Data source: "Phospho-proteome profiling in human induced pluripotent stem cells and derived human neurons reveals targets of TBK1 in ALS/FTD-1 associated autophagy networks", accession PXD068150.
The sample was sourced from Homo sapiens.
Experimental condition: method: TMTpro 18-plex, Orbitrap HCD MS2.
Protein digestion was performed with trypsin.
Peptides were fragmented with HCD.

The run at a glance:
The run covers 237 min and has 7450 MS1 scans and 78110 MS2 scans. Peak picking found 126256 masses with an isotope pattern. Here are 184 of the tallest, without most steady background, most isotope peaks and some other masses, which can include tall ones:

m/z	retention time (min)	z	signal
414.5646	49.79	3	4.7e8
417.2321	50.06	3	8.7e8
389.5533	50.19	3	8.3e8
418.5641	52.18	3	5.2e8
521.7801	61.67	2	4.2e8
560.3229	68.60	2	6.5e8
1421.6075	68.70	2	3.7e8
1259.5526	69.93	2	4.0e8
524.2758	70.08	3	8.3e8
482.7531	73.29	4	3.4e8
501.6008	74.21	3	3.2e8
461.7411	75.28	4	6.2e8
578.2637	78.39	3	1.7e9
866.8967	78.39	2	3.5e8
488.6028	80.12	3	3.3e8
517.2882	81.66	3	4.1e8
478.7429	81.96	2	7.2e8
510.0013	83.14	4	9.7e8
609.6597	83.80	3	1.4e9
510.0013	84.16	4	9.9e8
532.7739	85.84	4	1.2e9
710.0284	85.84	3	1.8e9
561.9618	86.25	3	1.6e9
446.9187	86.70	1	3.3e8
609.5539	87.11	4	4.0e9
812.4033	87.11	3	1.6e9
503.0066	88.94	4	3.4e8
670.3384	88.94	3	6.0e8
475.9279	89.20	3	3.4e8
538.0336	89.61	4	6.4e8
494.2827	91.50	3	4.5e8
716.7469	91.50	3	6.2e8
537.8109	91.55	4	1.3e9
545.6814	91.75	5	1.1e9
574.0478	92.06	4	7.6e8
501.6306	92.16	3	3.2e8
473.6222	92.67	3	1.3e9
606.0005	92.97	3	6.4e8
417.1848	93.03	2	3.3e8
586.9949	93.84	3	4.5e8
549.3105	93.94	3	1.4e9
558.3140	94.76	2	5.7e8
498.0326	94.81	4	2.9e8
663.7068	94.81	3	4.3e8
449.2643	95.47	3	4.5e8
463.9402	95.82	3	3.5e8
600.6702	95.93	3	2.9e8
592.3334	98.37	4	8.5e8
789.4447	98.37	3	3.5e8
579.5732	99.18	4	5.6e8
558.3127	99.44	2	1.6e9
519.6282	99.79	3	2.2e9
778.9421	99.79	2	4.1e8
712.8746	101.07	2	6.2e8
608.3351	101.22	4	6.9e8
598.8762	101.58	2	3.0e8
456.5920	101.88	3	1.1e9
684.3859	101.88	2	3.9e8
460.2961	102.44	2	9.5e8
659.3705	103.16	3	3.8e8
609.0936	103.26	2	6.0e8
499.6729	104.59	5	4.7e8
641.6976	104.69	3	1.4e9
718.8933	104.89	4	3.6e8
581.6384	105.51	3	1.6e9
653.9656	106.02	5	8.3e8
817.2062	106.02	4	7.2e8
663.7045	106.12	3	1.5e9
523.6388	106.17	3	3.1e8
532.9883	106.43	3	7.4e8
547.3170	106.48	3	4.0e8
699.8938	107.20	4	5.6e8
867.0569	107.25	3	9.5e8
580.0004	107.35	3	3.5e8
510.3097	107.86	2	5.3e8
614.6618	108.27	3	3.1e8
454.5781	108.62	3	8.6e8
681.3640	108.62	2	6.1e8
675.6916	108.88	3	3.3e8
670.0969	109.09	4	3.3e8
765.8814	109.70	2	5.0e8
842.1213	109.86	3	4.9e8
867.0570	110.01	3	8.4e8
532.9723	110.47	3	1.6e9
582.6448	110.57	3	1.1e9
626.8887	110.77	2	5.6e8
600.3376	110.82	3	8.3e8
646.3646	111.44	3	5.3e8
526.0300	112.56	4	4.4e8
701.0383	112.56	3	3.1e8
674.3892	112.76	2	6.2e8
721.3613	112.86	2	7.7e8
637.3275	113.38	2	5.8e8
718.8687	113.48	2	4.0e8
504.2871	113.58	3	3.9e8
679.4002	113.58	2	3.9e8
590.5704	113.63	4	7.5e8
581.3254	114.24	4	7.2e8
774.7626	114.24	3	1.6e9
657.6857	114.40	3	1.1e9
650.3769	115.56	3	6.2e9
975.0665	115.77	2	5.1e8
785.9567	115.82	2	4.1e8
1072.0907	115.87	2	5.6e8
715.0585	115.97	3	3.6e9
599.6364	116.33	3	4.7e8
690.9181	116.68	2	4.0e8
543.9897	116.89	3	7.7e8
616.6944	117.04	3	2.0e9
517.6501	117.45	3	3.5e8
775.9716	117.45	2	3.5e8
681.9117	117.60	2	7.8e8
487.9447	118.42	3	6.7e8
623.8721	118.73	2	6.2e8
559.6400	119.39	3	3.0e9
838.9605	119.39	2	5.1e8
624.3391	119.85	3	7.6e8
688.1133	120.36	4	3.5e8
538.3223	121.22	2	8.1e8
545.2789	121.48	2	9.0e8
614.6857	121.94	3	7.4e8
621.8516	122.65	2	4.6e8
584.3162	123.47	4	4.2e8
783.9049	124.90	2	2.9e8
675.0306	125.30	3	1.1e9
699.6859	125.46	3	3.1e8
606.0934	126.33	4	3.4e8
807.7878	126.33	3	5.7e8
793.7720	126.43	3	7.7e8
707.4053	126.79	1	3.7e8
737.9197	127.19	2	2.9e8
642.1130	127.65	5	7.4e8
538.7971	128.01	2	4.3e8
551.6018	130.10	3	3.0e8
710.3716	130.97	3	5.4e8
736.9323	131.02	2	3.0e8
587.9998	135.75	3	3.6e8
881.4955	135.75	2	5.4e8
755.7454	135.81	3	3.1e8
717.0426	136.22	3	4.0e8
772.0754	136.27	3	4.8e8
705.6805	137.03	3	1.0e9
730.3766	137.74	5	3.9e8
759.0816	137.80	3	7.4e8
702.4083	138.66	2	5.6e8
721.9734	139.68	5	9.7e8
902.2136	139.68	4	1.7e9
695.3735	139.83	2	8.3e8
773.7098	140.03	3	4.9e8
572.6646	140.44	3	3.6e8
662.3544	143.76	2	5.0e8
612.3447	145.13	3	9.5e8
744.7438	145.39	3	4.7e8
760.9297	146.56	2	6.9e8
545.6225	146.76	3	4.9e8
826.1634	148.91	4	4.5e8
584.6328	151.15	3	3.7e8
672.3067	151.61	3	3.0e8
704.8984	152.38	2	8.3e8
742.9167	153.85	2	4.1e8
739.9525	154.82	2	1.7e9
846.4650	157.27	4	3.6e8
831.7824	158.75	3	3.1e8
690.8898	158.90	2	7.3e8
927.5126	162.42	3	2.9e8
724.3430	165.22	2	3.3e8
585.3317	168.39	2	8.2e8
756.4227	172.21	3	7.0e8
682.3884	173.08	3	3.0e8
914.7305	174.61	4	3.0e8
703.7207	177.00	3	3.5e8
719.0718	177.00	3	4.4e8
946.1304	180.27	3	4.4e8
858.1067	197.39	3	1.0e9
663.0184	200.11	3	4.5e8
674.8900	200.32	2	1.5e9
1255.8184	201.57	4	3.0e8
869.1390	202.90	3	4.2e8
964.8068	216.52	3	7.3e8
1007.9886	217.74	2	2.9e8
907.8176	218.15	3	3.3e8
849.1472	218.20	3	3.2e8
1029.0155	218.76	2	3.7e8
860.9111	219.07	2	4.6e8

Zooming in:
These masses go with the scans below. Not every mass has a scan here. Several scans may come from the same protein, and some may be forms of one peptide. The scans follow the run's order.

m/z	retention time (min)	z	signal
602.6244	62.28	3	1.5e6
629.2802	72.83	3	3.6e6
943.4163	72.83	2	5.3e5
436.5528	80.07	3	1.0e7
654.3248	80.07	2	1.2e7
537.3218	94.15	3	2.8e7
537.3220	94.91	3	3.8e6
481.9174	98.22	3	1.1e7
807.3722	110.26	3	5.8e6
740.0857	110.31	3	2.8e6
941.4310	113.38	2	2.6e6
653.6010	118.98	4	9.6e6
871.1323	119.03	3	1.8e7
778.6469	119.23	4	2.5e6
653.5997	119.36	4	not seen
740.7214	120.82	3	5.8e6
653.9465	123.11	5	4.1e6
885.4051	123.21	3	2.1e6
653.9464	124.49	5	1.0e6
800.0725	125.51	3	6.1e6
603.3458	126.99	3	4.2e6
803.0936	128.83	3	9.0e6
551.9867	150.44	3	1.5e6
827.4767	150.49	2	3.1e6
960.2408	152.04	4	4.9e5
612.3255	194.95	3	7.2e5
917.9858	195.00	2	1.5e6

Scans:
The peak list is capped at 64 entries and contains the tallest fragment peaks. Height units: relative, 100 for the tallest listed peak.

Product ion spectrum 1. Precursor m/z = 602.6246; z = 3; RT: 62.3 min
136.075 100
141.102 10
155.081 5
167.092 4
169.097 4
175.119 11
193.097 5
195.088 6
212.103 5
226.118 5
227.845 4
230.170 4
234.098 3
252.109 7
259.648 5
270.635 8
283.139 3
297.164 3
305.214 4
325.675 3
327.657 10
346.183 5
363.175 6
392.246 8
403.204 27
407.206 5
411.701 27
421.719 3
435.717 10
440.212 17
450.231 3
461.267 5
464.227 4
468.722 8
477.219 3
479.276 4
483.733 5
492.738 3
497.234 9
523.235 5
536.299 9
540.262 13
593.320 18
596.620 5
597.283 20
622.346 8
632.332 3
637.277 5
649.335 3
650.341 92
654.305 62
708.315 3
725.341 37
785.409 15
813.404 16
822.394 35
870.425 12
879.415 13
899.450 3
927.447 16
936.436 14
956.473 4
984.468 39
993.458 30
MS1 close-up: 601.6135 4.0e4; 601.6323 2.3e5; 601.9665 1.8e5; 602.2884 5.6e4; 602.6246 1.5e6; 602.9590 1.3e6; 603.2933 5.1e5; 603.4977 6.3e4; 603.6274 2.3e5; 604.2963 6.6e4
Proposed sequence: [TMTpro]-SSGGGYGGGPAGGHGGNR
Reliability: 99%
Other candidates: none
Protein: ATP-dependent DNA/RNA helicase DHX36 (DHX36, Q9H2U1)
Peak annotations: 175.119 (y1) | 346.183 (y3) | 403.204 (y4) | 540.262 (y5) | 270.635 (y5++) | 597.283 (y6) | 654.305 (y7) | 327.657 (y7++) | 725.341 (y8) | 363.175 (y8++) | 822.394 (y9) | 411.701 (y9++) | 879.415 (y10) | 440.212 (y10++) | 936.436 (y11) | 468.722 (y11++) | 993.458 (y12) | 497.234 (y12++) | 392.246 (b1) | 479.276 (b2) | 536.299 (b3) | 593.320 (b4) | 650.341 (b5) | 813.404 (b6) | 870.425 (b7) | 927.447 (b8) | 984.468 (b9) | 523.235 (y5-NH3) | 637.277 (y7-NH3) | 708.315 (y8-NH3) | 461.267 (b2-H2O) | 632.332 (b5-H2O) | 622.346 (a5) | 785.409 (a6) | 899.450 (a8) | 956.473 (a9) | 596.620 (prec-H2O+++) | 141.102 (internal PA-CO) | 155.081 (internal GP) | 167.092 (internal GH-CO) | 169.097 (internal PA) | 195.088 (internal GH) | 212.103 (internal GGP) | 226.118 (internal GPA) | 252.109 (internal GGH) | 283.139 (internal GGPA) | 477.219 (internal PAGGHG) | 136.075 (Y immonium) | 305.214 (intact tag)

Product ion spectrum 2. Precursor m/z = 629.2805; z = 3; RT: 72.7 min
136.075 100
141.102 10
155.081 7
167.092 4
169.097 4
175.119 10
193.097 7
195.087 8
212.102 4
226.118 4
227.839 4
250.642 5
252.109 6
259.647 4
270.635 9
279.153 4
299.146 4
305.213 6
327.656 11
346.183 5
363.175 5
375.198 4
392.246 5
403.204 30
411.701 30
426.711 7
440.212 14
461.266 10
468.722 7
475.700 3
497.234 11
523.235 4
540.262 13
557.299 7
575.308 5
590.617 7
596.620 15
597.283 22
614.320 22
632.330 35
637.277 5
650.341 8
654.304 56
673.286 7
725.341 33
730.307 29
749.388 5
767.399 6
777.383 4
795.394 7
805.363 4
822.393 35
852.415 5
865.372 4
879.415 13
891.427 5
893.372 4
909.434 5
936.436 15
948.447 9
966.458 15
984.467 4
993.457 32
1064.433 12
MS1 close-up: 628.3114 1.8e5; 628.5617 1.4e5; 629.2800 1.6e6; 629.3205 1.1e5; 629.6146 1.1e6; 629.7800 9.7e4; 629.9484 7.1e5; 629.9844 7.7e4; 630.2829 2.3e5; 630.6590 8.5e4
Compared with scan 1, this peptide measures about 79.97 Da heavier. The peaks in common include scan 1's y9, y9++, y10, y10++, y11, y11++, y12 and y12++. Shifted by that mass: scan 1's b4 to 673.286, b5 to 730.307, b6 to 893.372, b9 to 1064.433.
Proposed sequence: [TMTpro]-SS[Phospho]GGGYGGGPAGGHGGNR
Reliability: 90%
Other candidates: [TMTpro]-S[Phospho]SGGGYGGGPAGGHGGNR, 10%
Same sequence; the site is what is uncertain.
Protein: ATP-dependent DNA/RNA helicase DHX36 (DHX36, Q9H2U1)
Peak annotations, taking the likeliest candidate: 175.119 (y1) | 346.183 (y3) | 403.204 (y4) | 540.262 (y5) | 270.635 (y5++) | 597.283 (y6) | 299.146 (y6++) | 654.304 (y7) | 327.656 (y7++) | 725.341 (y8) | 363.175 (y8++) | 822.393 (y9) | 411.701 (y9++) | 879.415 (y10) | 440.212 (y10++) | 936.436 (y11) | 468.722 (y11++) | 993.457 (y12) | 497.234 (y12++) | 392.246 (b1) | 673.286 (b4) | 730.307 (b5) | 893.372 (b6) | 1064.433 (b9) | 523.235 (y5-NH3) | 637.277 (y7-NH3) | 805.363 (y9-NH3) | 461.266 (b2-H3PO4) | 575.308 (b4-H3PO4) | 632.330 (b5-H3PO4) | 795.394 (b6-H3PO4) | 852.415 (b7-H3PO4) | 909.434 (b8-H3PO4) | 966.458 (b9-H3PO4) | 865.372 (a6) | 596.620 (prec-H3PO4+++) | 141.102 (internal PA-CO) | 155.081 (internal GP) | 167.092 (internal GH-CO) | 169.097 (internal PA) | 195.087 (internal GH) | 212.102 (internal GGP) | 226.118 (internal GPA) | 252.109 (internal GGH) | 136.075 (Y immonium) | 305.213 (intact tag)

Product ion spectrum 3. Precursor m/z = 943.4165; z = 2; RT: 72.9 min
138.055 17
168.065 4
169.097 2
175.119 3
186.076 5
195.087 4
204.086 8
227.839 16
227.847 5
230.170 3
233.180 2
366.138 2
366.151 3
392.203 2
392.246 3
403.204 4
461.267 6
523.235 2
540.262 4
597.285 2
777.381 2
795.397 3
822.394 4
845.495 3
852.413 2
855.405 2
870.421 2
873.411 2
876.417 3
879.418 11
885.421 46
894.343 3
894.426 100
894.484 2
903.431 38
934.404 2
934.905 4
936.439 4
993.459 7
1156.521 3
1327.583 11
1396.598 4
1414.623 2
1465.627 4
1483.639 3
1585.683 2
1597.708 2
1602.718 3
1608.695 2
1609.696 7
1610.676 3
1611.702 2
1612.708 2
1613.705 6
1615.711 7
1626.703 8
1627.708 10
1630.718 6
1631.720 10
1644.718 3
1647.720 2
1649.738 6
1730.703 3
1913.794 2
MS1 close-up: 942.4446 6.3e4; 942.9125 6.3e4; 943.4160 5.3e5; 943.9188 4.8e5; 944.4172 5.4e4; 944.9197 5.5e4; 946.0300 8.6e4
Same neutral mass as scan 2, at another charge and at about the same time. The peaks in common include scan 2's y1, y4, y5, y6, y9, y10, y11 and y12.
Proposed sequence: [TMTpro]-SS[Phospho]GGGYGGGPAGGHGGNR
Reliability: 80%
Other candidates: [TMTpro]-S[Phospho]SGGGYGGGPAGGHGGNR, 20%
Same sequence; the site is what is uncertain.
Protein: ATP-dependent DNA/RNA helicase DHX36 (DHX36, Q9H2U1)
Peak annotations, taking the likeliest candidate: 175.119 (y1) | 403.204 (y4) | 540.262 (y5) | 597.285 (y6) | 822.394 (y9) | 879.418 (y10) | 936.439 (y11) | 993.459 (y12) | 1156.521 (y13) | 1327.583 (y16) | 392.246 (b1) | 1483.639 (b14) | 523.235 (y5-NH3) | 1396.598 (y17-H3PO4) | 461.267 (b2-H3PO4) | 795.397 (b6-H3PO4) | 852.413 (b7-H3PO4) | 1465.627 (b14-H2O) | 894.426 (prec-H3PO4++) | 934.404 (prec-H2O++) | 934.905 (prec-NH3++) | 169.097 (internal PA) | 195.087 (internal GH) | 366.151 (internal HGGN)

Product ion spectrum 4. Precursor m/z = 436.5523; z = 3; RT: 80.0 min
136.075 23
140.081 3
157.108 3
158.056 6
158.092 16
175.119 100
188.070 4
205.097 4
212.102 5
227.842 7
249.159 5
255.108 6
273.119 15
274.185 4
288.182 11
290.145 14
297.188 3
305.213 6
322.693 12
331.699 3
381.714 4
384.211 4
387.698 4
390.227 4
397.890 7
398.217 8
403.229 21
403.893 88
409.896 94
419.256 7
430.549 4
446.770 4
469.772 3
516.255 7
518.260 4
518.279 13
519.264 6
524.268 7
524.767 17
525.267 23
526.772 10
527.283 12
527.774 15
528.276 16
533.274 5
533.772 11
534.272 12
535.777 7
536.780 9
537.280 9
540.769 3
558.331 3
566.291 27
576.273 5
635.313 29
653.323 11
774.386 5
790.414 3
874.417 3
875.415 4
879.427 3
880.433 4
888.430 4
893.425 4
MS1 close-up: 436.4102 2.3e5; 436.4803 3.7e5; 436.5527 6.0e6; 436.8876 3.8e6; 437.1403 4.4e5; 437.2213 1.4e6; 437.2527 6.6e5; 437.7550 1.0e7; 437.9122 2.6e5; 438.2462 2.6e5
Proposed sequence: [TMTpro]-NRS[Phospho]YIDR
Reliability: 99%
Other candidates: none
Protein: ATP-dependent DNA/RNA helicase DHX36 (DHX36, Q9H2U1)
Peak annotations: 175.119 (y1) | 290.145 (y2) | 403.229 (y3) | 566.291 (y4) | 419.256 (b1) | 288.182 (b2++) | 157.108 (y1-H2O) | 158.092 (y1-NH3) | 273.119 (y2-NH3) | 635.313 (y5-H3PO4) | 558.331 (b2-NH3) | 322.693 (b3-H3PO4++) | 518.279 (b6-H3PO4++) | 403.893 (prec-H3PO4+++) | 430.549 (prec-H2O+++) | 136.075 (Y immonium) | 305.213 (intact tag)

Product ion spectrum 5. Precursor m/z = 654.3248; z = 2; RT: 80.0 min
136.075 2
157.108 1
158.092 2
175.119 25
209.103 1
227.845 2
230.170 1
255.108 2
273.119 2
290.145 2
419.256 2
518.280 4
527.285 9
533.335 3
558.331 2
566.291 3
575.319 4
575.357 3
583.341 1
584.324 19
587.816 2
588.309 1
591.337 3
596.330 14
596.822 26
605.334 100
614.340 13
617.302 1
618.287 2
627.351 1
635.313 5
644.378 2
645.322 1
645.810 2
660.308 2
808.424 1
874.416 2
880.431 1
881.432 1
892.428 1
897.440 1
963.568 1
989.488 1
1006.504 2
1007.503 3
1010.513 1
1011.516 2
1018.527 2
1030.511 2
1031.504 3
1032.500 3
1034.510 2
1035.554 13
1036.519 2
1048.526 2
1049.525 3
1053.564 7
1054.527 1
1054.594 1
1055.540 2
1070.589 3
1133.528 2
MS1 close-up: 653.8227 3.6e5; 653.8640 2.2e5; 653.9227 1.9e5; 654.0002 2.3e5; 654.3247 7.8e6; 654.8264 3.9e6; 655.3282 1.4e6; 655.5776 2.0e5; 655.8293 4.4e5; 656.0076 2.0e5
The same neutral mass as scan 4, at another charge and at about the same time. The peaks in common include scan 4's b1, y1, y2 and y4.
Proposed sequence: [TMTpro]-NRS[Phospho]YIDR
Reliability: 98%
Other candidates: none
Protein: ATP-dependent DNA/RNA helicase DHX36 (DHX36, Q9H2U1)
Peak annotations: 175.119 (y1) | 290.145 (y2) | 566.291 (y4) | 419.256 (b1) | 575.357 (b2) | 1133.528 (b6) | 157.108 (y1-H2O) | 158.092 (y1-NH3) | 273.119 (y2-NH3) | 635.313 (y5-H3PO4) | 558.331 (b2-NH3) | 644.378 (b3-H3PO4) | 1035.554 (b6-H3PO4) | 518.280 (b6-H3PO4++) | 605.334 (prec-H3PO4++) | 645.322 (prec-H2O++) | 645.810 (prec-NH3++) | 136.075 (Y immonium)

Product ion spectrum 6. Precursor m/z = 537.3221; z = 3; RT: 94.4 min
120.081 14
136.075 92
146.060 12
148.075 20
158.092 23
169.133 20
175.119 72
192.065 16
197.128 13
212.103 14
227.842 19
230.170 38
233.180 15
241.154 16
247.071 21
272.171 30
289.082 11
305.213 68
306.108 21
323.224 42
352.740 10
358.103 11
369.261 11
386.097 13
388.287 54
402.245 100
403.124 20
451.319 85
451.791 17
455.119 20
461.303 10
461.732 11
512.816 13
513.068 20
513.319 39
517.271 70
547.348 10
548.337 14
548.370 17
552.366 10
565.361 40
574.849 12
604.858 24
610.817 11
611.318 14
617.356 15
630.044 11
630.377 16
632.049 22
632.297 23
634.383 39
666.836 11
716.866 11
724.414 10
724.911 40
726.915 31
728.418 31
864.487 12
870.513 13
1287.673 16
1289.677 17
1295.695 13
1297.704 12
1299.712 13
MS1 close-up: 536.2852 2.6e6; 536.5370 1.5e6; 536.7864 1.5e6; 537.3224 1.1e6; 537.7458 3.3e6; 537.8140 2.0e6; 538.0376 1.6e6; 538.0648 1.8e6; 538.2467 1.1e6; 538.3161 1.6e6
Proposed sequence: [TMTpro]-K[TMTpro]IQN[Deamidated]DAGVR
Reliability: 99%
Other candidates: none
Protein: Far upstream element-binding protein 1 (FUBP1, Q96AE4) (or a close relative)
Peak annotations: 175.119 (y1) | 402.245 (y4) | 517.271 (y5) | 632.297 (y6) | 369.261 (b1++) | 547.348 (b4++) | 604.858 (b5++) | 158.092 (y1-NH3) | 305.213 (intact tag)

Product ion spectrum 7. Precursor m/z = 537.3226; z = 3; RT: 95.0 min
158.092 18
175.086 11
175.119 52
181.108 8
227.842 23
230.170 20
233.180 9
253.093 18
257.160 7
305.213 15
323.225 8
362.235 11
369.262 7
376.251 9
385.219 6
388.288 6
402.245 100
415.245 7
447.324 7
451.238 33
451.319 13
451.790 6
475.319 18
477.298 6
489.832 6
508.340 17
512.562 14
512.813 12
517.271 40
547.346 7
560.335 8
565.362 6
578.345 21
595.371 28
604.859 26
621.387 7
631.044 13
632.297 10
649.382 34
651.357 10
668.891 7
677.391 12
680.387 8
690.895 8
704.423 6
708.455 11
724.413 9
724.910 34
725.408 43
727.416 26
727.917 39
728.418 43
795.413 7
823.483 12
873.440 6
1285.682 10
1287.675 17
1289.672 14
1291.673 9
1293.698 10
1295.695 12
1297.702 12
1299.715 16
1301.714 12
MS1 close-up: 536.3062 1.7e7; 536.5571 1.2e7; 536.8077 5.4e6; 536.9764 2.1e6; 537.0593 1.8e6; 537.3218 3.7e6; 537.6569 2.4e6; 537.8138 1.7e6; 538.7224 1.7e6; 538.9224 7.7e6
The same precursor as scan 6. Shared peaks include that scan's b1++, b4++, b5++, y1, y4, y5 and y6.
Proposed sequence: [TMTpro]-K[TMTpro]IQN[Deamidated]DAGVR
Reliability: 99%
Other candidates: none
Protein: Far upstream element-binding protein 1 (FUBP1, Q96AE4) (or a close relative)
Peak annotations: 175.119 (y1) | 402.245 (y4) | 517.271 (y5) | 632.297 (y6) | 873.440 (y8) | 369.262 (b1++) | 489.832 (b3++) | 547.346 (b4++) | 604.859 (b5++) | 668.891 (b7++) | 158.092 (y1-NH3) | 257.160 (y2-NH3) | 385.219 (y4-NH3) | 305.213 (intact tag)

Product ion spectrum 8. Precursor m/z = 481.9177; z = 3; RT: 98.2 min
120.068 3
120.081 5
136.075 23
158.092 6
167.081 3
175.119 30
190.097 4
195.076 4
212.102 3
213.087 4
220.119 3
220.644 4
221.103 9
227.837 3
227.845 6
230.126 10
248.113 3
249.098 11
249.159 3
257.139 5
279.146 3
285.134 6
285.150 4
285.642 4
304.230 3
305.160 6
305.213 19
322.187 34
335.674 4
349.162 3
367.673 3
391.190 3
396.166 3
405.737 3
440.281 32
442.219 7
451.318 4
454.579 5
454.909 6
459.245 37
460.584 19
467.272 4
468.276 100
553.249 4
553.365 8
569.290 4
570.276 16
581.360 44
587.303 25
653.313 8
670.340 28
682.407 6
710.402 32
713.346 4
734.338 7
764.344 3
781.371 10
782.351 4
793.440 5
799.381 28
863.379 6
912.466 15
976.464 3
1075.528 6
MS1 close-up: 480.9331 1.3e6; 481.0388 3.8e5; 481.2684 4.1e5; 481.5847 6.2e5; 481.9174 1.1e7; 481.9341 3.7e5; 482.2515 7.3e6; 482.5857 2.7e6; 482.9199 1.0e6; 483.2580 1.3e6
Proposed sequence: [TMTpro]-YIEM[Oxidation]QHFR
Reliability: 99%
Other candidates: none
Protein: ATP-dependent DNA/RNA helicase DHX36 (DHX36, Q9H2U1)
Peak annotations: 175.119 (y1) | 322.187 (y2) | 459.245 (y3) | 230.126 (y3++) | 587.303 (y4) | 734.338 (y5) | 367.673 (y5++) | 863.379 (y6) | 976.464 (y7) | 468.276 (b1) | 581.360 (b2) | 710.402 (b3) | 158.092 (y1-NH3) | 305.160 (y2-NH3) | 442.219 (y3-NH3) | 569.290 (y4-H2O) | 570.276 (y4-NH3) | 285.642 (y4-NH3++) | 670.340 (y5-CH4SO) | 335.674 (y5-CH4SO++) | 799.381 (y6-CH4SO) | 912.466 (y7-CH4SO) | 793.440 (b4-CH4SO) | 440.281 (a1) | 553.365 (a2) | 682.407 (a3) | 460.584 (prec-CH4SO+++) | 257.139 (internal HF-CO) | 285.134 (internal HF) | 120.081 (F immonium) | 136.075 (Y immonium) | 305.213 (intact tag)

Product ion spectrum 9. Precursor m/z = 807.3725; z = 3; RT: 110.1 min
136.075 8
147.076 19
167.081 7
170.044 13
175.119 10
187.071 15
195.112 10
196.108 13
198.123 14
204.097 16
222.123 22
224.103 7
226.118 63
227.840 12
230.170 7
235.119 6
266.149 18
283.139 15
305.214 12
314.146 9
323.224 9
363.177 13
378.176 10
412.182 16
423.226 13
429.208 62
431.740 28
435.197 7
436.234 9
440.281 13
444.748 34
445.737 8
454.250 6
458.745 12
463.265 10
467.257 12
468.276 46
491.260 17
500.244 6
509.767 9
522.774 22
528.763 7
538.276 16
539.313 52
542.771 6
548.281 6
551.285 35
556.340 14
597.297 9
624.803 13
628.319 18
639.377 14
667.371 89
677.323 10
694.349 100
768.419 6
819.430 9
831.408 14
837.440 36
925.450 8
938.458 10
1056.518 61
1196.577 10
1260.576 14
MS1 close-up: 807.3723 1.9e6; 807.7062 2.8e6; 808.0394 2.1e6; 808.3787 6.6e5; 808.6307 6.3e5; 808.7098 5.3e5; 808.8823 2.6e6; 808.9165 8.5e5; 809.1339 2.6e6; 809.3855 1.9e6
Proposed sequence: [TMTpro]-YAQTS[Phospho]PQGM[Oxidation]PQHPPAPQGQ
Reliability: 99%
Other candidates: none
Protein: Far upstream element-binding protein 1 (FUBP1, Q96AE4)
Peak annotations: 147.076 (y1) | 204.097 (y2) | 429.208 (y4) | 500.244 (y5) | 597.297 (y6) | 694.349 (y7) | 831.408 (y8) | 1056.518 (y10) | 528.763 (y10++) | 1260.576 (y12) | 468.276 (b1) | 539.313 (b2) | 667.371 (b3) | 768.419 (b4) | 187.071 (y2-NH3) | 314.146 (y3-H2O) | 412.182 (y4-NH3) | 677.323 (y7-NH3) | 1196.577 (y12-CH4SO) | 837.440 (b5-H3PO4) | 440.281 (a1) | 639.377 (a3) | 195.112 (internal PP) | 198.123 (internal PQ-CO) | 226.118 (internal PQ) | 235.119 (internal HP) | 266.149 (internal PPA) | 283.139 (internal PQG) | 363.177 (internal PQH) | 491.260 (internal PPAPQ) | 548.281 (internal PPAPQG) | 628.319 (internal PQHPPA) | 136.075 (Y immonium) | 305.214 (intact tag)

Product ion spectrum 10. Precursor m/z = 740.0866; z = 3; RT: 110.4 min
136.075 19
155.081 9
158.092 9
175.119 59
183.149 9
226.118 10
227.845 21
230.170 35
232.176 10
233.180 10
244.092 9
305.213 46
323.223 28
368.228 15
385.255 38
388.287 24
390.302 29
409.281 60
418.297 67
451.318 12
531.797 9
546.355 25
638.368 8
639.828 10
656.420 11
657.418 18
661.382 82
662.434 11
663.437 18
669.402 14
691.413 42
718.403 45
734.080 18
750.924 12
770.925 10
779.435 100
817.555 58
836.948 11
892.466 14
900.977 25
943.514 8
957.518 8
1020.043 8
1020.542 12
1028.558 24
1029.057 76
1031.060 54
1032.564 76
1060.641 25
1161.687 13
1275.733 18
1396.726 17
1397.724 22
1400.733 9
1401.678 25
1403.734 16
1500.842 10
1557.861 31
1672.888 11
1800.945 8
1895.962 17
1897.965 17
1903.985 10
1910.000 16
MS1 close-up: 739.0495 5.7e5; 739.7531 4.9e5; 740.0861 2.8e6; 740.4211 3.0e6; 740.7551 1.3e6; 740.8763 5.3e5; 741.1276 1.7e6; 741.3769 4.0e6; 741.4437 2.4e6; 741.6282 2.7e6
Proposed sequence: [TMTpro]-IQDGPQNTGADK[TMTpro]PLR
Reliability: 99%
Other candidates: none
Protein: Far upstream element-binding protein 1 (FUBP1, Q96AE4)
Peak annotations: 175.119 (y1) | 385.255 (y3) | 817.555 (y4) | 409.281 (y4++) | 1060.641 (y7) | 1161.687 (y8) | 1275.733 (y9) | 638.368 (y9++) | 1500.842 (y11) | 750.924 (y11++) | 1557.861 (y12) | 779.435 (y12++) | 1672.888 (y13) | 836.948 (y13++) | 1800.945 (y14) | 900.977 (y14++) | 418.297 (b1) | 546.355 (b2) | 661.382 (b3) | 718.403 (b4) | 943.514 (b6) | 1401.678 (b11) | 158.092 (y1-NH3) | 368.228 (y3-NH3) | 770.925 (y12-NH3++) | 892.466 (y14-NH3++) | 957.518 (b13-NH3++) | 390.302 (a1) | 734.080 (prec-H2O+++) | 155.081 (internal GP) | 226.118 (internal PQ) | 244.092 (internal QD) | 305.213 (intact tag)

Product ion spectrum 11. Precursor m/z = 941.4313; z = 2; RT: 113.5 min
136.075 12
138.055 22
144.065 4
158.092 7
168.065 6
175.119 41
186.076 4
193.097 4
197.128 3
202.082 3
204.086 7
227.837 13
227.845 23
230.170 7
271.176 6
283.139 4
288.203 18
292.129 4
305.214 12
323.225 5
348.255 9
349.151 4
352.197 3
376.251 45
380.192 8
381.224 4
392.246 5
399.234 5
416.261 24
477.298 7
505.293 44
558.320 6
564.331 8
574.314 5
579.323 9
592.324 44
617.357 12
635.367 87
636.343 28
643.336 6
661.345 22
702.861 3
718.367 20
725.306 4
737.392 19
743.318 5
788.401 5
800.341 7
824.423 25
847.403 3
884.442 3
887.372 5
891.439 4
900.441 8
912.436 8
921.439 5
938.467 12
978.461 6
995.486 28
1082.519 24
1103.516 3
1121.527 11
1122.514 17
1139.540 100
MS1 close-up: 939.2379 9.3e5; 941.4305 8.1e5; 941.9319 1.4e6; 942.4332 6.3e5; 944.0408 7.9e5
Proposed sequence: [TMTpro]-AESC[Trioxidation]GSGNSTGYQIR
Reliability: 90%
Other candidates: none
Protein: ATP-dependent DNA/RNA helicase DHX36 (DHX36, Q9H2U1)
Peak annotations: 175.119 (y1) | 288.203 (y2) | 416.261 (y3) | 579.323 (y4) | 636.343 (y5) | 737.392 (y6) | 824.423 (y7) | 938.467 (y8) | 995.486 (y9) | 1082.519 (y10) | 1139.540 (y11) | 376.251 (b1) | 505.293 (b2) | 592.324 (b3) | 743.318 (b4) | 800.341 (b5) | 887.372 (b6) | 158.092 (y1-NH3) | 271.176 (y2-NH3) | 399.234 (y3-NH3) | 921.439 (y8-NH3) | 978.461 (y9-NH3) | 1121.527 (y11-H2O) | 1122.514 (y11-NH3) | 574.314 (b3-H2O) | 725.306 (b4-H2O) | 348.255 (a1) | 477.298 (a2) | 564.331 (a3) | 202.082 (internal NS) | 292.129 (internal YQ) | 349.151 (internal GYQ) | 136.075 (Y immonium) | 305.214 (intact tag)

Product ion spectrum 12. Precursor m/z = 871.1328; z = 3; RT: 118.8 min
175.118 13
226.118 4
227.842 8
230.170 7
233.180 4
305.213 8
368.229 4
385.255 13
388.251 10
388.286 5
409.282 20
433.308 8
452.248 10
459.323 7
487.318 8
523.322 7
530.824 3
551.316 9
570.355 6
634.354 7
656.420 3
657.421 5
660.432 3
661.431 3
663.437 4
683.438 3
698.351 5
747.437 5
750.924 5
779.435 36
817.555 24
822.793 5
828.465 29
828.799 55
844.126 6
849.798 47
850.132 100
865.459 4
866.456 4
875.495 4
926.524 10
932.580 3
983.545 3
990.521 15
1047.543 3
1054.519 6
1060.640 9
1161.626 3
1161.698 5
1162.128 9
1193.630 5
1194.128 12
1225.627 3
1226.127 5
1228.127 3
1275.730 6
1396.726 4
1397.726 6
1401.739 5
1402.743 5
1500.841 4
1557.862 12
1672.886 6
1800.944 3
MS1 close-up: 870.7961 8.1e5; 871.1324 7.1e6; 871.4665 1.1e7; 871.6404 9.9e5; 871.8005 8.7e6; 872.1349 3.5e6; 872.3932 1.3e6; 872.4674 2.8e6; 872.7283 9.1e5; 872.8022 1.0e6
Against scan 10, the neutral mass is about 393.14 Da heavier. The peaks in common include that scan's y8, y9, y11, y11++, y12, y12++, y13 and y14. Moved by the same mass: scan 10's b3 to 1054.519 (b6 here).
Proposed sequence: [TMTpro]-M[Oxidation]VM[Oxidation]IQDGPQNTGADK[TMTpro]PLR
Reliability: 99%
Other candidates: none
Protein: Far upstream element-binding protein 1 (FUBP1, Q96AE4)
Peak annotations: 175.118 (y1) | 385.255 (y3) | 817.555 (y4) | 409.282 (y4++) | 932.580 (y5) | 1060.640 (y7) | 530.824 (y7++) | 1161.698 (y8) | 1275.730 (y9) | 1500.841 (y11) | 750.924 (y11++) | 1557.862 (y12) | 779.435 (y12++) | 1672.886 (y13) | 1800.944 (y14) | 452.248 (b1) | 551.316 (b2) | 698.351 (b3) | 1054.519 (b6) | 368.229 (y3-NH3) | 487.318 (b2-CH4SO) | 634.354 (b3-CH4SO) | 747.437 (b4-CH4SO) | 875.495 (b5-CH4SO) | 990.521 (b6-CH4SO) | 1047.543 (b7-CH4SO) | 523.322 (a2) | 849.798 (prec-CH4SO+++) | 865.459 (prec-NH3+++) | 305.213 (intact tag) | 850.132 (prec-CH4SO+++ isotope)

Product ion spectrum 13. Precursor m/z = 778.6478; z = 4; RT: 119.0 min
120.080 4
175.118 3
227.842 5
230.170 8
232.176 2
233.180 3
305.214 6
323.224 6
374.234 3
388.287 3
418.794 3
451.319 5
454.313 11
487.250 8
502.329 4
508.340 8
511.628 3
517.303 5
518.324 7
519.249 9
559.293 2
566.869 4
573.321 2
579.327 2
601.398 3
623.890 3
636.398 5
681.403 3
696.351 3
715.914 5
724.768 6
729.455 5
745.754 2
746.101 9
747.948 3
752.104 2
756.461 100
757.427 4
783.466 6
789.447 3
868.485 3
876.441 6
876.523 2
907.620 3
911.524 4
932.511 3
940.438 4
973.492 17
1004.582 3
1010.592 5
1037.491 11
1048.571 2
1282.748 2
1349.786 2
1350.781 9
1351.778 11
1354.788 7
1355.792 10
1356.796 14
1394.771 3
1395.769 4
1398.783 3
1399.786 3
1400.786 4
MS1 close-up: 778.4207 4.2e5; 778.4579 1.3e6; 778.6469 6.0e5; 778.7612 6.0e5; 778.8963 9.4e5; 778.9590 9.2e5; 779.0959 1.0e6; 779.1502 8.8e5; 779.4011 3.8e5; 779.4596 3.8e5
Proposed sequence: [TMTpro]-K[TMTpro]VAPQNDS[Phospho]FGTQLPPM[Oxidation]HQQQR
Reliability: 98%
Other candidates: none
Protein: a variant or close relative of Far upstream element-binding protein 1 (FUBP1, Q96AE4)
Peak annotations: 175.118 (y1) | 559.293 (y4) | 696.351 (y5) | 940.438 (y7) | 1037.491 (y8) | 519.249 (y8++) | 418.794 (b2++) | 907.620 (b3) | 454.313 (b3++) | 566.869 (b5++) | 623.890 (b6++) | 681.403 (b7++) | 876.441 (y7-CH4SO) | 973.492 (y8-CH4SO) | 487.250 (y8-CH4SO++) | 715.914 (b8-H3PO4++) | 789.447 (b9-H3PO4++) | 868.485 (b11-H3PO4++) | 932.511 (b12-H3PO4++) | 120.080 (F immonium) | 305.214 (intact tag)

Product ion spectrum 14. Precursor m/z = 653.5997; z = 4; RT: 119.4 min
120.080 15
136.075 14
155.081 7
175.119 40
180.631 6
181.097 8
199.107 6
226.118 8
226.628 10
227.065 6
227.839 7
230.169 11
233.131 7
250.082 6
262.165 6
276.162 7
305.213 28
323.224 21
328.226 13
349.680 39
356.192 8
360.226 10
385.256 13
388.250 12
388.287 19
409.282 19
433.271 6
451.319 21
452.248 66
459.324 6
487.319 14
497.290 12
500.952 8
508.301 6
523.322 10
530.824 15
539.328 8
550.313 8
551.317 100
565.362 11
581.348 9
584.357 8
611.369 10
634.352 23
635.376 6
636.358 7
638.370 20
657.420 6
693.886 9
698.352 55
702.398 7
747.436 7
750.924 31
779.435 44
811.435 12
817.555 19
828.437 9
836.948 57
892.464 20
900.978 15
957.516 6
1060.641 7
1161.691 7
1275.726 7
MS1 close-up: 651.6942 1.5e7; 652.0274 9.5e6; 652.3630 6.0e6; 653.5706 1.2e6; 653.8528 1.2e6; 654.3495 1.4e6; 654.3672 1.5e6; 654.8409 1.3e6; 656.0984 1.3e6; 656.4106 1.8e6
Same neutral mass as scan 12, at another charge. Recurring here: that scan's y4, y4++, y7, y7++, y8, y9, y11++ and y12++.
Proposed sequence: [TMTpro]-M[Oxidation]VM[Oxidation]IQDGPQNTGADK[TMTpro]PLR
Reliability: 99%
Other candidates: none
Protein: Far upstream element-binding protein 1 (FUBP1, Q96AE4)
Peak annotations: 175.119 (y1) | 385.256 (y3) | 817.555 (y4) | 409.282 (y4++) | 1060.641 (y7) | 530.824 (y7++) | 1161.691 (y8) | 581.348 (y8++) | 1275.726 (y9) | 638.370 (y9++) | 702.398 (y10++) | 750.924 (y11++) | 500.952 (y11+++) | 779.435 (y12++) | 836.948 (y13++) | 900.978 (y14++) | 957.516 (y15++) | 452.248 (b1) | 551.317 (b2) | 698.352 (b3) | 811.435 (b4) | 693.886 (y10-NH3++) | 828.437 (y13-NH3++) | 892.464 (y14-NH3++) | 487.319 (b2-CH4SO) | 634.352 (b3-CH4SO) | 747.436 (b4-CH4SO) | 523.322 (a2) | 155.081 (internal GP) | 226.118 (internal PQ) | 305.213 (intact tag)

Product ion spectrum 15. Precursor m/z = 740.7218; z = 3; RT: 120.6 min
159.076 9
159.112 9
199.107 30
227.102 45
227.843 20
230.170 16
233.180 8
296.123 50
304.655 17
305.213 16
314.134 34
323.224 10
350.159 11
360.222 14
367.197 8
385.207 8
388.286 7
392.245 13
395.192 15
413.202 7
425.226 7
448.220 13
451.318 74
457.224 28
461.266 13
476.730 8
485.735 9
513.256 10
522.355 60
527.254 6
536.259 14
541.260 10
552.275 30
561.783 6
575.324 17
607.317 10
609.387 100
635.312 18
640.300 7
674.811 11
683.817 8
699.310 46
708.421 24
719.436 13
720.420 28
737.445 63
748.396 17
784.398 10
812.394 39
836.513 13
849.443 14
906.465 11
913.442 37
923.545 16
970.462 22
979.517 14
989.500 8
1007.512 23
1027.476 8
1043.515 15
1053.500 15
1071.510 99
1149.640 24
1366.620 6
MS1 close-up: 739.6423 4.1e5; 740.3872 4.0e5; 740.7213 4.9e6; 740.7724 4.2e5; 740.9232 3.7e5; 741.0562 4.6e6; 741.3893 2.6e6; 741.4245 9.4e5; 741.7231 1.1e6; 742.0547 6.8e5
Proposed sequence: [TMTpro]-SC[Carbamidomethyl]M[Oxidation]LTGTPESVQSAK[TMTpro]
Reliability: 99%
Other candidates: none
Protein: Far upstream element-binding protein 1 (FUBP1, Q96AE4)
Peak annotations: 451.318 (y1) | 522.355 (y2) | 609.387 (y3) | 737.445 (y4) | 836.513 (y5) | 923.545 (y6) | 1149.640 (y8) | 575.324 (y8++) | 392.245 (b1) | 552.275 (b2) | 699.310 (b3) | 812.394 (b4) | 913.442 (b5) | 970.462 (b6) | 1071.510 (b7) | 719.436 (y4-H2O) | 720.420 (y4-NH3) | 360.222 (y4-H2O++) | 635.312 (b3-CH4SO) | 748.396 (b4-CH4SO) | 849.443 (b5-CH4SO) | 906.465 (b6-CH4SO) | 1007.512 (b7-CH4SO) | 1053.500 (b7-H2O) | 1366.620 (b10-H2O) | 784.398 (a4) | 1043.515 (a7) | 159.076 (internal TG) | 199.107 (internal TP) | 227.102 (internal PE) | 296.123 (internal PES-H2O) | 314.134 (internal PES) | 413.202 (internal PESV) | 541.260 (internal PESVQ) | 305.213 (intact tag)

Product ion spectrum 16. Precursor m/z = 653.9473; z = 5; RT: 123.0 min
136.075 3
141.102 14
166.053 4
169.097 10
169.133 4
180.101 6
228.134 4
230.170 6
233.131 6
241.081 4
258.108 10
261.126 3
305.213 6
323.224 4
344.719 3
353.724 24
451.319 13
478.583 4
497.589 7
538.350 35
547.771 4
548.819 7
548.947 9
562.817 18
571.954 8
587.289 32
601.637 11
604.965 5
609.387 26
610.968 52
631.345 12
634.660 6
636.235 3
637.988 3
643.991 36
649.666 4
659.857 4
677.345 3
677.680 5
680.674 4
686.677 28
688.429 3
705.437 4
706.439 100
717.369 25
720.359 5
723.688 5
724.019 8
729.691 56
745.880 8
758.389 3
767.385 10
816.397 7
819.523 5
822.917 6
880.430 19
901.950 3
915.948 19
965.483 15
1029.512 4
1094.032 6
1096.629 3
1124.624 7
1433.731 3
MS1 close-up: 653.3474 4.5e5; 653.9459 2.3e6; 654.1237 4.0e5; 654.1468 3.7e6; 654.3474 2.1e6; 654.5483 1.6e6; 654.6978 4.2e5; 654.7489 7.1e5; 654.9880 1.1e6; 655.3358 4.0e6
Proposed sequence: [TMTpro]-GRPAPGFHHGDGPGN[Deamidated]AVQEIM[Oxidation]IPASK[TMTpro]
Reliability: 98%
Other candidates: none
Protein: Far upstream element-binding protein 1 (FUBP1, Q96AE4)
Peak annotations: 451.319 (y1) | 538.350 (y2) | 609.387 (y3) | 706.439 (y4) | 353.724 (y4++) | 819.523 (y5) | 1124.624 (b8) | 562.817 (b8++) | 631.345 (b9++) | 659.857 (b10++) | 1433.731 (b11) | 717.369 (b11++) | 478.583 (b11+++) | 745.880 (b12++) | 497.589 (b12+++) | 822.917 (b14++) | 548.947 (b14+++) | 880.430 (b15++) | 587.289 (b15+++) | 915.948 (b16++) | 610.968 (b16+++) | 965.483 (b17++) | 643.991 (b17+++) | 1029.512 (b18++) | 686.677 (b18+++) | 1094.032 (b19++) | 729.691 (b19+++) | 767.385 (b20+++) | 816.397 (b21+++) | 688.429 (y4-H2O) | 344.719 (y4-H2O++) | 1096.629 (a8) | 141.102 (internal PA-CO) | 169.097 (internal PA) | 228.134 (internal VQ) | 233.131 (internal IM[Oxidation]-CO) | 258.108 (internal QE) | 261.126 (internal IM[Oxidation]) | 305.213 (intact tag)

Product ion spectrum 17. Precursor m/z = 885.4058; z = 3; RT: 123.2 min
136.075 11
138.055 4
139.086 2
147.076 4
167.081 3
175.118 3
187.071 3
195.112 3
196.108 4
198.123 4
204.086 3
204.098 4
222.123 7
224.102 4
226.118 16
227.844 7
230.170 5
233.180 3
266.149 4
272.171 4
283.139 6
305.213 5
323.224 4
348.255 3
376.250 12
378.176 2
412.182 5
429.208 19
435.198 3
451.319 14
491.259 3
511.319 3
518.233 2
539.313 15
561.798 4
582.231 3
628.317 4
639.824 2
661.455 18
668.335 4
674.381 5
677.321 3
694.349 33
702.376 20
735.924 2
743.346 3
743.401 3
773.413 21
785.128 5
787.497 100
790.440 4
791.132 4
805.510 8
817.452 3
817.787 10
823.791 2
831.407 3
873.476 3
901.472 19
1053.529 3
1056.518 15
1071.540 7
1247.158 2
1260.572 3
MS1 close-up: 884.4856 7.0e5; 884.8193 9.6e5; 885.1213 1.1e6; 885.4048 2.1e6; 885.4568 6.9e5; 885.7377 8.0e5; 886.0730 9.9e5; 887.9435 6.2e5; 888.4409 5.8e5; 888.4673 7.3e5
Compared with scan 9, this peptide measures about 234.10 Da heavier. Shared peaks include scan 9's y1, y2, y4, y7, y8, y10 and y12. Shifted by that mass: scan 9's b1 to 702.376 (b3 here), b2 to 773.413 (b4 here), b3 to 901.472 (b5 here).
Proposed sequence: [TMTpro]-AYYAQTS[Phospho]PQGM[Oxidation]PQHPPAPQGQ
Reliability: 90%
Other candidates: [TMTpro]-AYYAQT[Phospho]SPQGM[Oxidation]PQHPPAPQGQ, 10%
Same sequence; the site is what is uncertain.
Protein: Far upstream element-binding protein 1 (FUBP1, Q96AE4)
Peak annotations, taking the likeliest candidate: 147.076 (y1) | 204.098 (y2) | 429.208 (y4) | 694.349 (y7) | 831.407 (y8) | 1056.518 (y10) | 1260.572 (y12) | 743.346 (y14++) | 376.250 (b1) | 539.313 (b2) | 702.376 (b3) | 773.413 (b4) | 901.472 (b5) | 187.071 (y2-NH3) | 412.182 (y4-NH3) | 677.321 (y7-NH3) | 1071.540 (b7-H3PO4) | 348.255 (a1) | 511.319 (a2) | 674.381 (a3) | 873.476 (a5) | 195.112 (internal PP) | 198.123 (internal PQ-CO) | 226.118 (internal PQ) | 266.149 (internal PPA) | 283.139 (internal PQG) | 491.259 (internal PPAPQ) | 628.317 (internal PQHPPA) | 136.075 (Y immonium) | 305.213 (intact tag)

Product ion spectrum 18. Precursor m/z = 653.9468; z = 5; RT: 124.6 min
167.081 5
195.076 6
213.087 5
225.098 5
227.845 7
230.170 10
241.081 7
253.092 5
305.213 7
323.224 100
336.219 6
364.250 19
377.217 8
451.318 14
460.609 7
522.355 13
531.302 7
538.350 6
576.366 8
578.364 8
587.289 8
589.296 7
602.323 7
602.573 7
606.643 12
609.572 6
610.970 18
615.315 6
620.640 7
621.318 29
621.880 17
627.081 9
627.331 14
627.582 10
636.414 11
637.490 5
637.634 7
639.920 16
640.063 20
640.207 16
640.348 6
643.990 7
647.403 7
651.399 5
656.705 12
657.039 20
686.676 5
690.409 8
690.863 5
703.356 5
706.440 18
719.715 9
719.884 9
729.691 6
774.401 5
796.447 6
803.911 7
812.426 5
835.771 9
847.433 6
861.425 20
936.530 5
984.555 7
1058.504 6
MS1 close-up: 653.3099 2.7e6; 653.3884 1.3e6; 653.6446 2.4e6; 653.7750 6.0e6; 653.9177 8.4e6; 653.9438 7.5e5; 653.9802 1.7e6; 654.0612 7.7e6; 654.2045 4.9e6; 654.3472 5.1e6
Proposed sequence: [TMTpro]-GRPAPGFHHGDGPGN[Deamidated]AVQEIM[Oxidation]IPASK[TMTpro]
Reliability: 25%
Other candidates: [TMTpro]-GRPAP[Oxidation]GFHHGDGPGN[Deamidated]AVQEIMIPASK[TMTpro], 5%; [TMTpro]-GRPAPGFHHGDGP[Oxidation]GN[Deamidated]AVQEIMIPASK[TMTpro], 5%; none of these, 65%
Same sequence; the site is what is uncertain.
Protein: Far upstream element-binding protein 1 (FUBP1, Q96AE4), if the peptide is right
Peak annotations, taking the likeliest candidate: 451.318 (y1) | 538.350 (y2) | 706.440 (y4) | 587.289 (b15+++) | 610.970 (b16+++) | 643.990 (b17+++) | 686.676 (b18+++) | 729.691 (b19+++) | 305.213 (intact tag)

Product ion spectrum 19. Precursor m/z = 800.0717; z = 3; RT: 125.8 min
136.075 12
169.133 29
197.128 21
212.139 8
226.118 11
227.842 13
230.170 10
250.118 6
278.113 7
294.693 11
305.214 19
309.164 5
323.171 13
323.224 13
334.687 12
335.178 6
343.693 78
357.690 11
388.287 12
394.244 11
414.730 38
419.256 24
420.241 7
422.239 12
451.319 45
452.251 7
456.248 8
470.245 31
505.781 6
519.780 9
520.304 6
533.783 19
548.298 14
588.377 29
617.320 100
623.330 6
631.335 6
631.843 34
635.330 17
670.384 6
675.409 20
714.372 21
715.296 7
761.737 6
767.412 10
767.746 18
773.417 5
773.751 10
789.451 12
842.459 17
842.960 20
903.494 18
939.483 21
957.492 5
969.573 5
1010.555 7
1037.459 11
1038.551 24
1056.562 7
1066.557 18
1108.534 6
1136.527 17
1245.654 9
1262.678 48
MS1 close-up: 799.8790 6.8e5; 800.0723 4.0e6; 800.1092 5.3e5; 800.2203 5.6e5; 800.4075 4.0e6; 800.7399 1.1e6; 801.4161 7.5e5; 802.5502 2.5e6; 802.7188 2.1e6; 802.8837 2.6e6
Proposed sequence: [TMTpro]-NES[Phospho]PPQVPVYNNSHK[TMTpro]
Reliability: 99%
Other candidates: none
Protein: CASP8-associated protein 2 (CASP8AP2, Q9UKL3)
Peak annotations: 451.319 (y1) | 588.377 (y2) | 294.693 (y2++) | 675.409 (y3) | 789.451 (y4) | 903.494 (y5) | 452.251 (y5++) | 1066.557 (y6) | 533.783 (y6++) | 1262.678 (y8) | 631.843 (y8++) | 842.459 (y12++) | 419.256 (b1) | 548.298 (b2) | 715.296 (b3) | 1037.459 (b6) | 1136.527 (b7) | 1245.654 (y8-NH3) | 623.330 (y8-NH3++) | 617.320 (b3-H3PO4) | 714.372 (b4-H3PO4) | 939.483 (b6-H3PO4) | 1038.551 (b7-H3PO4) | 520.304 (a2) | 1108.534 (a7) | 767.412 (prec-H3PO4+++) | 169.133 (internal VP-CO) | 197.128 (internal VP) | 226.118 (internal PQ) | 250.118 (internal YN-CO) | 278.113 (internal YN) | 323.171 (internal PPQ) | 422.239 (internal PPQV) | 136.075 (Y immonium) | 305.214 (intact tag) | 767.746 (prec-H3PO4+++ isotope) | 842.960 (y12++ isotope)

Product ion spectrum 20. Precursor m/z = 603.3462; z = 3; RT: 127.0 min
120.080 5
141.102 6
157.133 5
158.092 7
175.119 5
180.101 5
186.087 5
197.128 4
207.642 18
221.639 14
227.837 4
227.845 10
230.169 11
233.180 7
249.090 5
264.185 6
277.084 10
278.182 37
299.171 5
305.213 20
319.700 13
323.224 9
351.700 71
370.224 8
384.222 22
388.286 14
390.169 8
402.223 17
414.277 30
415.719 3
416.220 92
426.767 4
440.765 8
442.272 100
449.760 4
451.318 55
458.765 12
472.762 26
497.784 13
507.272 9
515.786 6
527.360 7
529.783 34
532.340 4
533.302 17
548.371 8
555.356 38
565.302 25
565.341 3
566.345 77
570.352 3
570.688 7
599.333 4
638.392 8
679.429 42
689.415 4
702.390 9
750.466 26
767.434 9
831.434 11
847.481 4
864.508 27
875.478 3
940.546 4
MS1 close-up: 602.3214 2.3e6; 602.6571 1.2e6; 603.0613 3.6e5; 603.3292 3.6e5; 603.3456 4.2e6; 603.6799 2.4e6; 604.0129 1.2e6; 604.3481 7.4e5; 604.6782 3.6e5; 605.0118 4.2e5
Proposed sequence: [TMTpro]-HLM[Oxidation]ELNALDK[TMTpro]
Reliability: 99%
Other candidates: none
Protein: ATP-dependent DNA/RNA helicase DHX36 (DHX36, Q9H2U1)
Peak annotations: 451.318 (y1) | 566.345 (y2) | 679.429 (y3) | 750.466 (y4) | 864.508 (y5) | 442.272 (b1) | 221.639 (b1++) | 555.356 (b2) | 278.182 (b2++) | 702.390 (b3) | 351.700 (b3++) | 831.434 (b4) | 416.220 (b4++) | 472.762 (b5++) | 529.783 (b6++) | 565.302 (b7++) | 847.481 (y5-NH3) | 638.392 (b3-CH4SO) | 767.434 (b4-CH4SO) | 414.277 (a1) | 527.360 (a2) | 158.092 (internal NA-CO) | 186.087 (internal NA) | 249.090 (internal M[Oxidation]E-CO) | 277.084 (internal M[Oxidation]E) | 299.171 (internal LNA) | 390.169 (internal LM[Oxidation]E) | 305.213 (intact tag)

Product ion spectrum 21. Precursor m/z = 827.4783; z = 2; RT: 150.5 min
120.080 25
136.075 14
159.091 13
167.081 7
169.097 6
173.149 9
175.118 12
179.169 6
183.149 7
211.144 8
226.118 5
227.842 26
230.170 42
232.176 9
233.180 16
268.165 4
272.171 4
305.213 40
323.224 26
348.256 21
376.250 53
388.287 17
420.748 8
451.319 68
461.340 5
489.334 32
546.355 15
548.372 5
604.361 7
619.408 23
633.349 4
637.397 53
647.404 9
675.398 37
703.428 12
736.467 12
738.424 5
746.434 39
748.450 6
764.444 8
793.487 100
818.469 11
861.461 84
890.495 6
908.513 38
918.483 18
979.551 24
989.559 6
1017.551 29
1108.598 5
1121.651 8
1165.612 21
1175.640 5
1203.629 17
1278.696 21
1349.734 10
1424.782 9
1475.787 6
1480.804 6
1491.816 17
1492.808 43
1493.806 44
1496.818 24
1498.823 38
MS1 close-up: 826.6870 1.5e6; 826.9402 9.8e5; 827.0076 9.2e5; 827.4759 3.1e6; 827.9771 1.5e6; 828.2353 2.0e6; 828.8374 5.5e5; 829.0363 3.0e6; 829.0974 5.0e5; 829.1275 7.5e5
Proposed sequence: [TMTpro]-ALGEAN[Deamidated]GVWK[TMTpro]
Reliability: 99%
Other candidates: none
Protein: Transmembrane protein 214 (TMEM214, Q6NUQ4)
Peak annotations: 451.319 (y1) | 637.397 (y2) | 736.467 (y3) | 793.487 (y4) | 908.513 (y5) | 979.551 (y6) | 1108.598 (y7) | 1165.612 (y8) | 1278.696 (y9) | 376.250 (b1) | 489.334 (b2) | 546.355 (b3) | 675.398 (b4) | 746.434 (b5) | 861.461 (b6) | 918.483 (b7) | 1017.551 (b8) | 1203.629 (b9) | 348.256 (a1) | 461.340 (a2) | 647.404 (a4) | 989.559 (a8) | 1175.640 (a9) | 818.469 (prec-H2O++) | 159.091 (W immonium) | 305.213 (intact tag)

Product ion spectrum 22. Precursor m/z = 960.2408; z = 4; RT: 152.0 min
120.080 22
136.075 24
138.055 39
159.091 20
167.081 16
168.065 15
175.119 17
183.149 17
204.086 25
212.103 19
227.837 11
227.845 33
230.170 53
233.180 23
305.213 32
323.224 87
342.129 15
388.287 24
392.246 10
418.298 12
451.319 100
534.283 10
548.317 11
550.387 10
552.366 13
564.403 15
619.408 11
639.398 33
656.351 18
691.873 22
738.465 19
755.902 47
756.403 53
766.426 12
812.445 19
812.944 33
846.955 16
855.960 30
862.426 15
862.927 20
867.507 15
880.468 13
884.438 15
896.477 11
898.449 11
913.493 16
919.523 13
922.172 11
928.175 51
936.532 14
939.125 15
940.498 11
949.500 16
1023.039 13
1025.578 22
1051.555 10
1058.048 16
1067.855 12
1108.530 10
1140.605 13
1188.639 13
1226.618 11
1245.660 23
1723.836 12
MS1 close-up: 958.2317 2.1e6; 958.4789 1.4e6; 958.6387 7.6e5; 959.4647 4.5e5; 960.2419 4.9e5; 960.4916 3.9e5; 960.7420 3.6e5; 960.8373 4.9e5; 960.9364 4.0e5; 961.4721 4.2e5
Proposed sequence: [TMTpro]-NDK[TMTpro]ESEAQISWFAPEDHGYGTEVSTK[TMTpro]
Reliability: 99%
Other candidates: none
Protein: ATP-dependent DNA/RNA helicase DHX36 (DHX36, Q9H2U1)
Peak annotations: 451.319 (y1) | 552.366 (y2) | 639.398 (y3) | 738.465 (y4) | 867.507 (y5) | 1025.578 (y7) | 1188.639 (y8) | 1245.660 (y9) | 1723.836 (y13) | 862.426 (y13++) | 534.283 (b2) | 548.317 (b4++) | 656.351 (b6++) | 691.873 (b7++) | 755.902 (b8++) | 812.445 (b9++) | 855.960 (b10++) | 1058.048 (b13++) | 846.955 (b10-H2O++) | 342.129 (internal PED) | 120.080 (F immonium) | 136.075 (Y immonium) | 159.091 (W immonium) | 305.213 (intact tag) | 756.403 (b8++ isotope) | 812.944 (b9++ isotope) | 862.927 (y13++ isotope)

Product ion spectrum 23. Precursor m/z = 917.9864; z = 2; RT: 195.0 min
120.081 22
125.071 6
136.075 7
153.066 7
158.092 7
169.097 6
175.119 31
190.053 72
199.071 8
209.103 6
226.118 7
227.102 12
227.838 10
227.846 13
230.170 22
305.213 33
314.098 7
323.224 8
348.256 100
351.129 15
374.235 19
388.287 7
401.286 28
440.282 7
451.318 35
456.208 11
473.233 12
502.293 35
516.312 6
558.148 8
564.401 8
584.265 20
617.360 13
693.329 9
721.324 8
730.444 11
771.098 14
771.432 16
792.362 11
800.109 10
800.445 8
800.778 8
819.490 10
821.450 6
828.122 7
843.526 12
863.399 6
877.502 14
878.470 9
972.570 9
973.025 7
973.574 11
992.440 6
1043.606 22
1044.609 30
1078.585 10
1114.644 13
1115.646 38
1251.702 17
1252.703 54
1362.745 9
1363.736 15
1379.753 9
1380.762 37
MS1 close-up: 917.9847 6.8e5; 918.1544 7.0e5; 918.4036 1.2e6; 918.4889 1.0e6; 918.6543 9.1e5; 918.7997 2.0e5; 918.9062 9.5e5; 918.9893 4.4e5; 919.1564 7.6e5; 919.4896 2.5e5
Proposed sequence: [TMTpro]-C[Trioxidation]QHAAEIITDLLR
Reliability: 90%
Other candidates: none
Protein: Far upstream element-binding protein 1 (FUBP1, Q96AE4)
Peak annotations: 175.119 (y1) | 401.286 (y3) | 516.312 (y4) | 617.360 (y5) | 730.444 (y6) | 843.526 (y7) | 972.570 (y8) | 1043.606 (y9) | 1114.644 (y10) | 1251.702 (y11) | 1379.753 (y12) | 456.208 (b1) | 584.265 (b2) | 721.324 (b3) | 792.362 (b4) | 863.399 (b5) | 992.440 (b6) | 158.092 (y1-NH3) | 1362.745 (y12-NH3) | 693.329 (a3) | 305.213 (intact tag) | 973.574 (y8 isotope)

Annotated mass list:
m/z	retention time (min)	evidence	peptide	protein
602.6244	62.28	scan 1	[TMTpro]-SSGGGYGGGPAGGHGGNR	DHX36
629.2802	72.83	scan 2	[TMTpro]-SS[Phospho]GGGYGGGPAGGHGGNR (site uncertain)	DHX36
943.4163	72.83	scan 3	[TMTpro]-SS[Phospho]GGGYGGGPAGGHGGNR (site uncertain)	DHX36
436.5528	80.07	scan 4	[TMTpro]-NRS[Phospho]YIDR	DHX36
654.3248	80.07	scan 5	[TMTpro]-NRS[Phospho]YIDR	DHX36
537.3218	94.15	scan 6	[TMTpro]-K[TMTpro]IQN[Deamidated]DAGVR	FUBP1 (or a close relative)
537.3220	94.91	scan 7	[TMTpro]-K[TMTpro]IQN[Deamidated]DAGVR	FUBP1 (or a close relative)
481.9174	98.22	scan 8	[TMTpro]-YIEM[Oxidation]QHFR	DHX36
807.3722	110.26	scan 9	[TMTpro]-YAQTS[Phospho]PQGM[Oxidation]PQHPPAPQGQ	FUBP1
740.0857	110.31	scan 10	[TMTpro]-IQDGPQNTGADK[TMTpro]PLR	FUBP1
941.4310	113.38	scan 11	[TMTpro]-AESC[Trioxidation]GSGNSTGYQIR	DHX36
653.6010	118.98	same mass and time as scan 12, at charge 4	[TMTpro]-M[Oxidation]VM[Oxidation]IQDGPQNTGADK[TMTpro]PLR	FUBP1
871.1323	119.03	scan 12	[TMTpro]-M[Oxidation]VM[Oxidation]IQDGPQNTGADK[TMTpro]PLR	FUBP1
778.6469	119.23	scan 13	[TMTpro]-K[TMTpro]VAPQNDS[Phospho]FGTQLPPM[Oxidation]HQQQR	a variant or close relative of FUBP1
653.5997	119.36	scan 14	[TMTpro]-M[Oxidation]VM[Oxidation]IQDGPQNTGADK[TMTpro]PLR	FUBP1
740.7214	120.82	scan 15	[TMTpro]-SC[Carbamidomethyl]M[Oxidation]LTGTPESVQSAK[TMTpro]	FUBP1
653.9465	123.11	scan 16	[TMTpro]-GRPAPGFHHGDGPGN[Deamidated]AVQEIM[Oxidation]IPASK[TMTpro]	FUBP1
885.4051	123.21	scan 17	[TMTpro]-AYYAQTS[Phospho]PQGM[Oxidation]PQHPPAPQGQ (site uncertain)	FUBP1
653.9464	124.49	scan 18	[TMTpro]-GRPAPGFHHGDGPGN[Deamidated]AVQEIM[Oxidation]IPASK[TMTpro] (only a guess)	FUBP1, if the peptide is right
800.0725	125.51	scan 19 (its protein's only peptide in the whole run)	[TMTpro]-NES[Phospho]PPQVPVYNNSHK[TMTpro]	CASP8AP2 (rests on one peptide)
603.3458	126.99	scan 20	[TMTpro]-HLM[Oxidation]ELNALDK[TMTpro]	DHX36
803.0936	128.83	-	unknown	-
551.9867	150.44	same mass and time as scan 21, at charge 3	[TMTpro]-ALGEAN[Deamidated]GVWK[TMTpro]	TMEM214
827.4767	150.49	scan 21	[TMTpro]-ALGEAN[Deamidated]GVWK[TMTpro]	TMEM214
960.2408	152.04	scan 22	[TMTpro]-NDK[TMTpro]ESEAQISWFAPEDHGYGTEVSTK[TMTpro]	DHX36
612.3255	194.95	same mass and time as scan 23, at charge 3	[TMTpro]-C[Trioxidation]QHAAEIITDLLR	FUBP1
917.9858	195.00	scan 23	[TMTpro]-C[Trioxidation]QHAAEIITDLLR	FUBP1

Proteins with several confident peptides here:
- Scans 1, 2, 3, 4, 5, 8, 11, 20 and 22: 6 peptides of ATP-dependent DNA/RNA helicase DHX36 (DHX36, Q9H2U1). These scans cover residues 17-34, 106-131, 159-165, 197-204, 281-295 and 673-682 of its 1008 residues.
- Scans 6, 7, 9, 10, 12, 13, 14, 15, 16, 17 and 23: 9 peptides of Far upstream element-binding protein 1 (FUBP1, Q96AE4) or of its close relatives. Scan 18 may belong here too.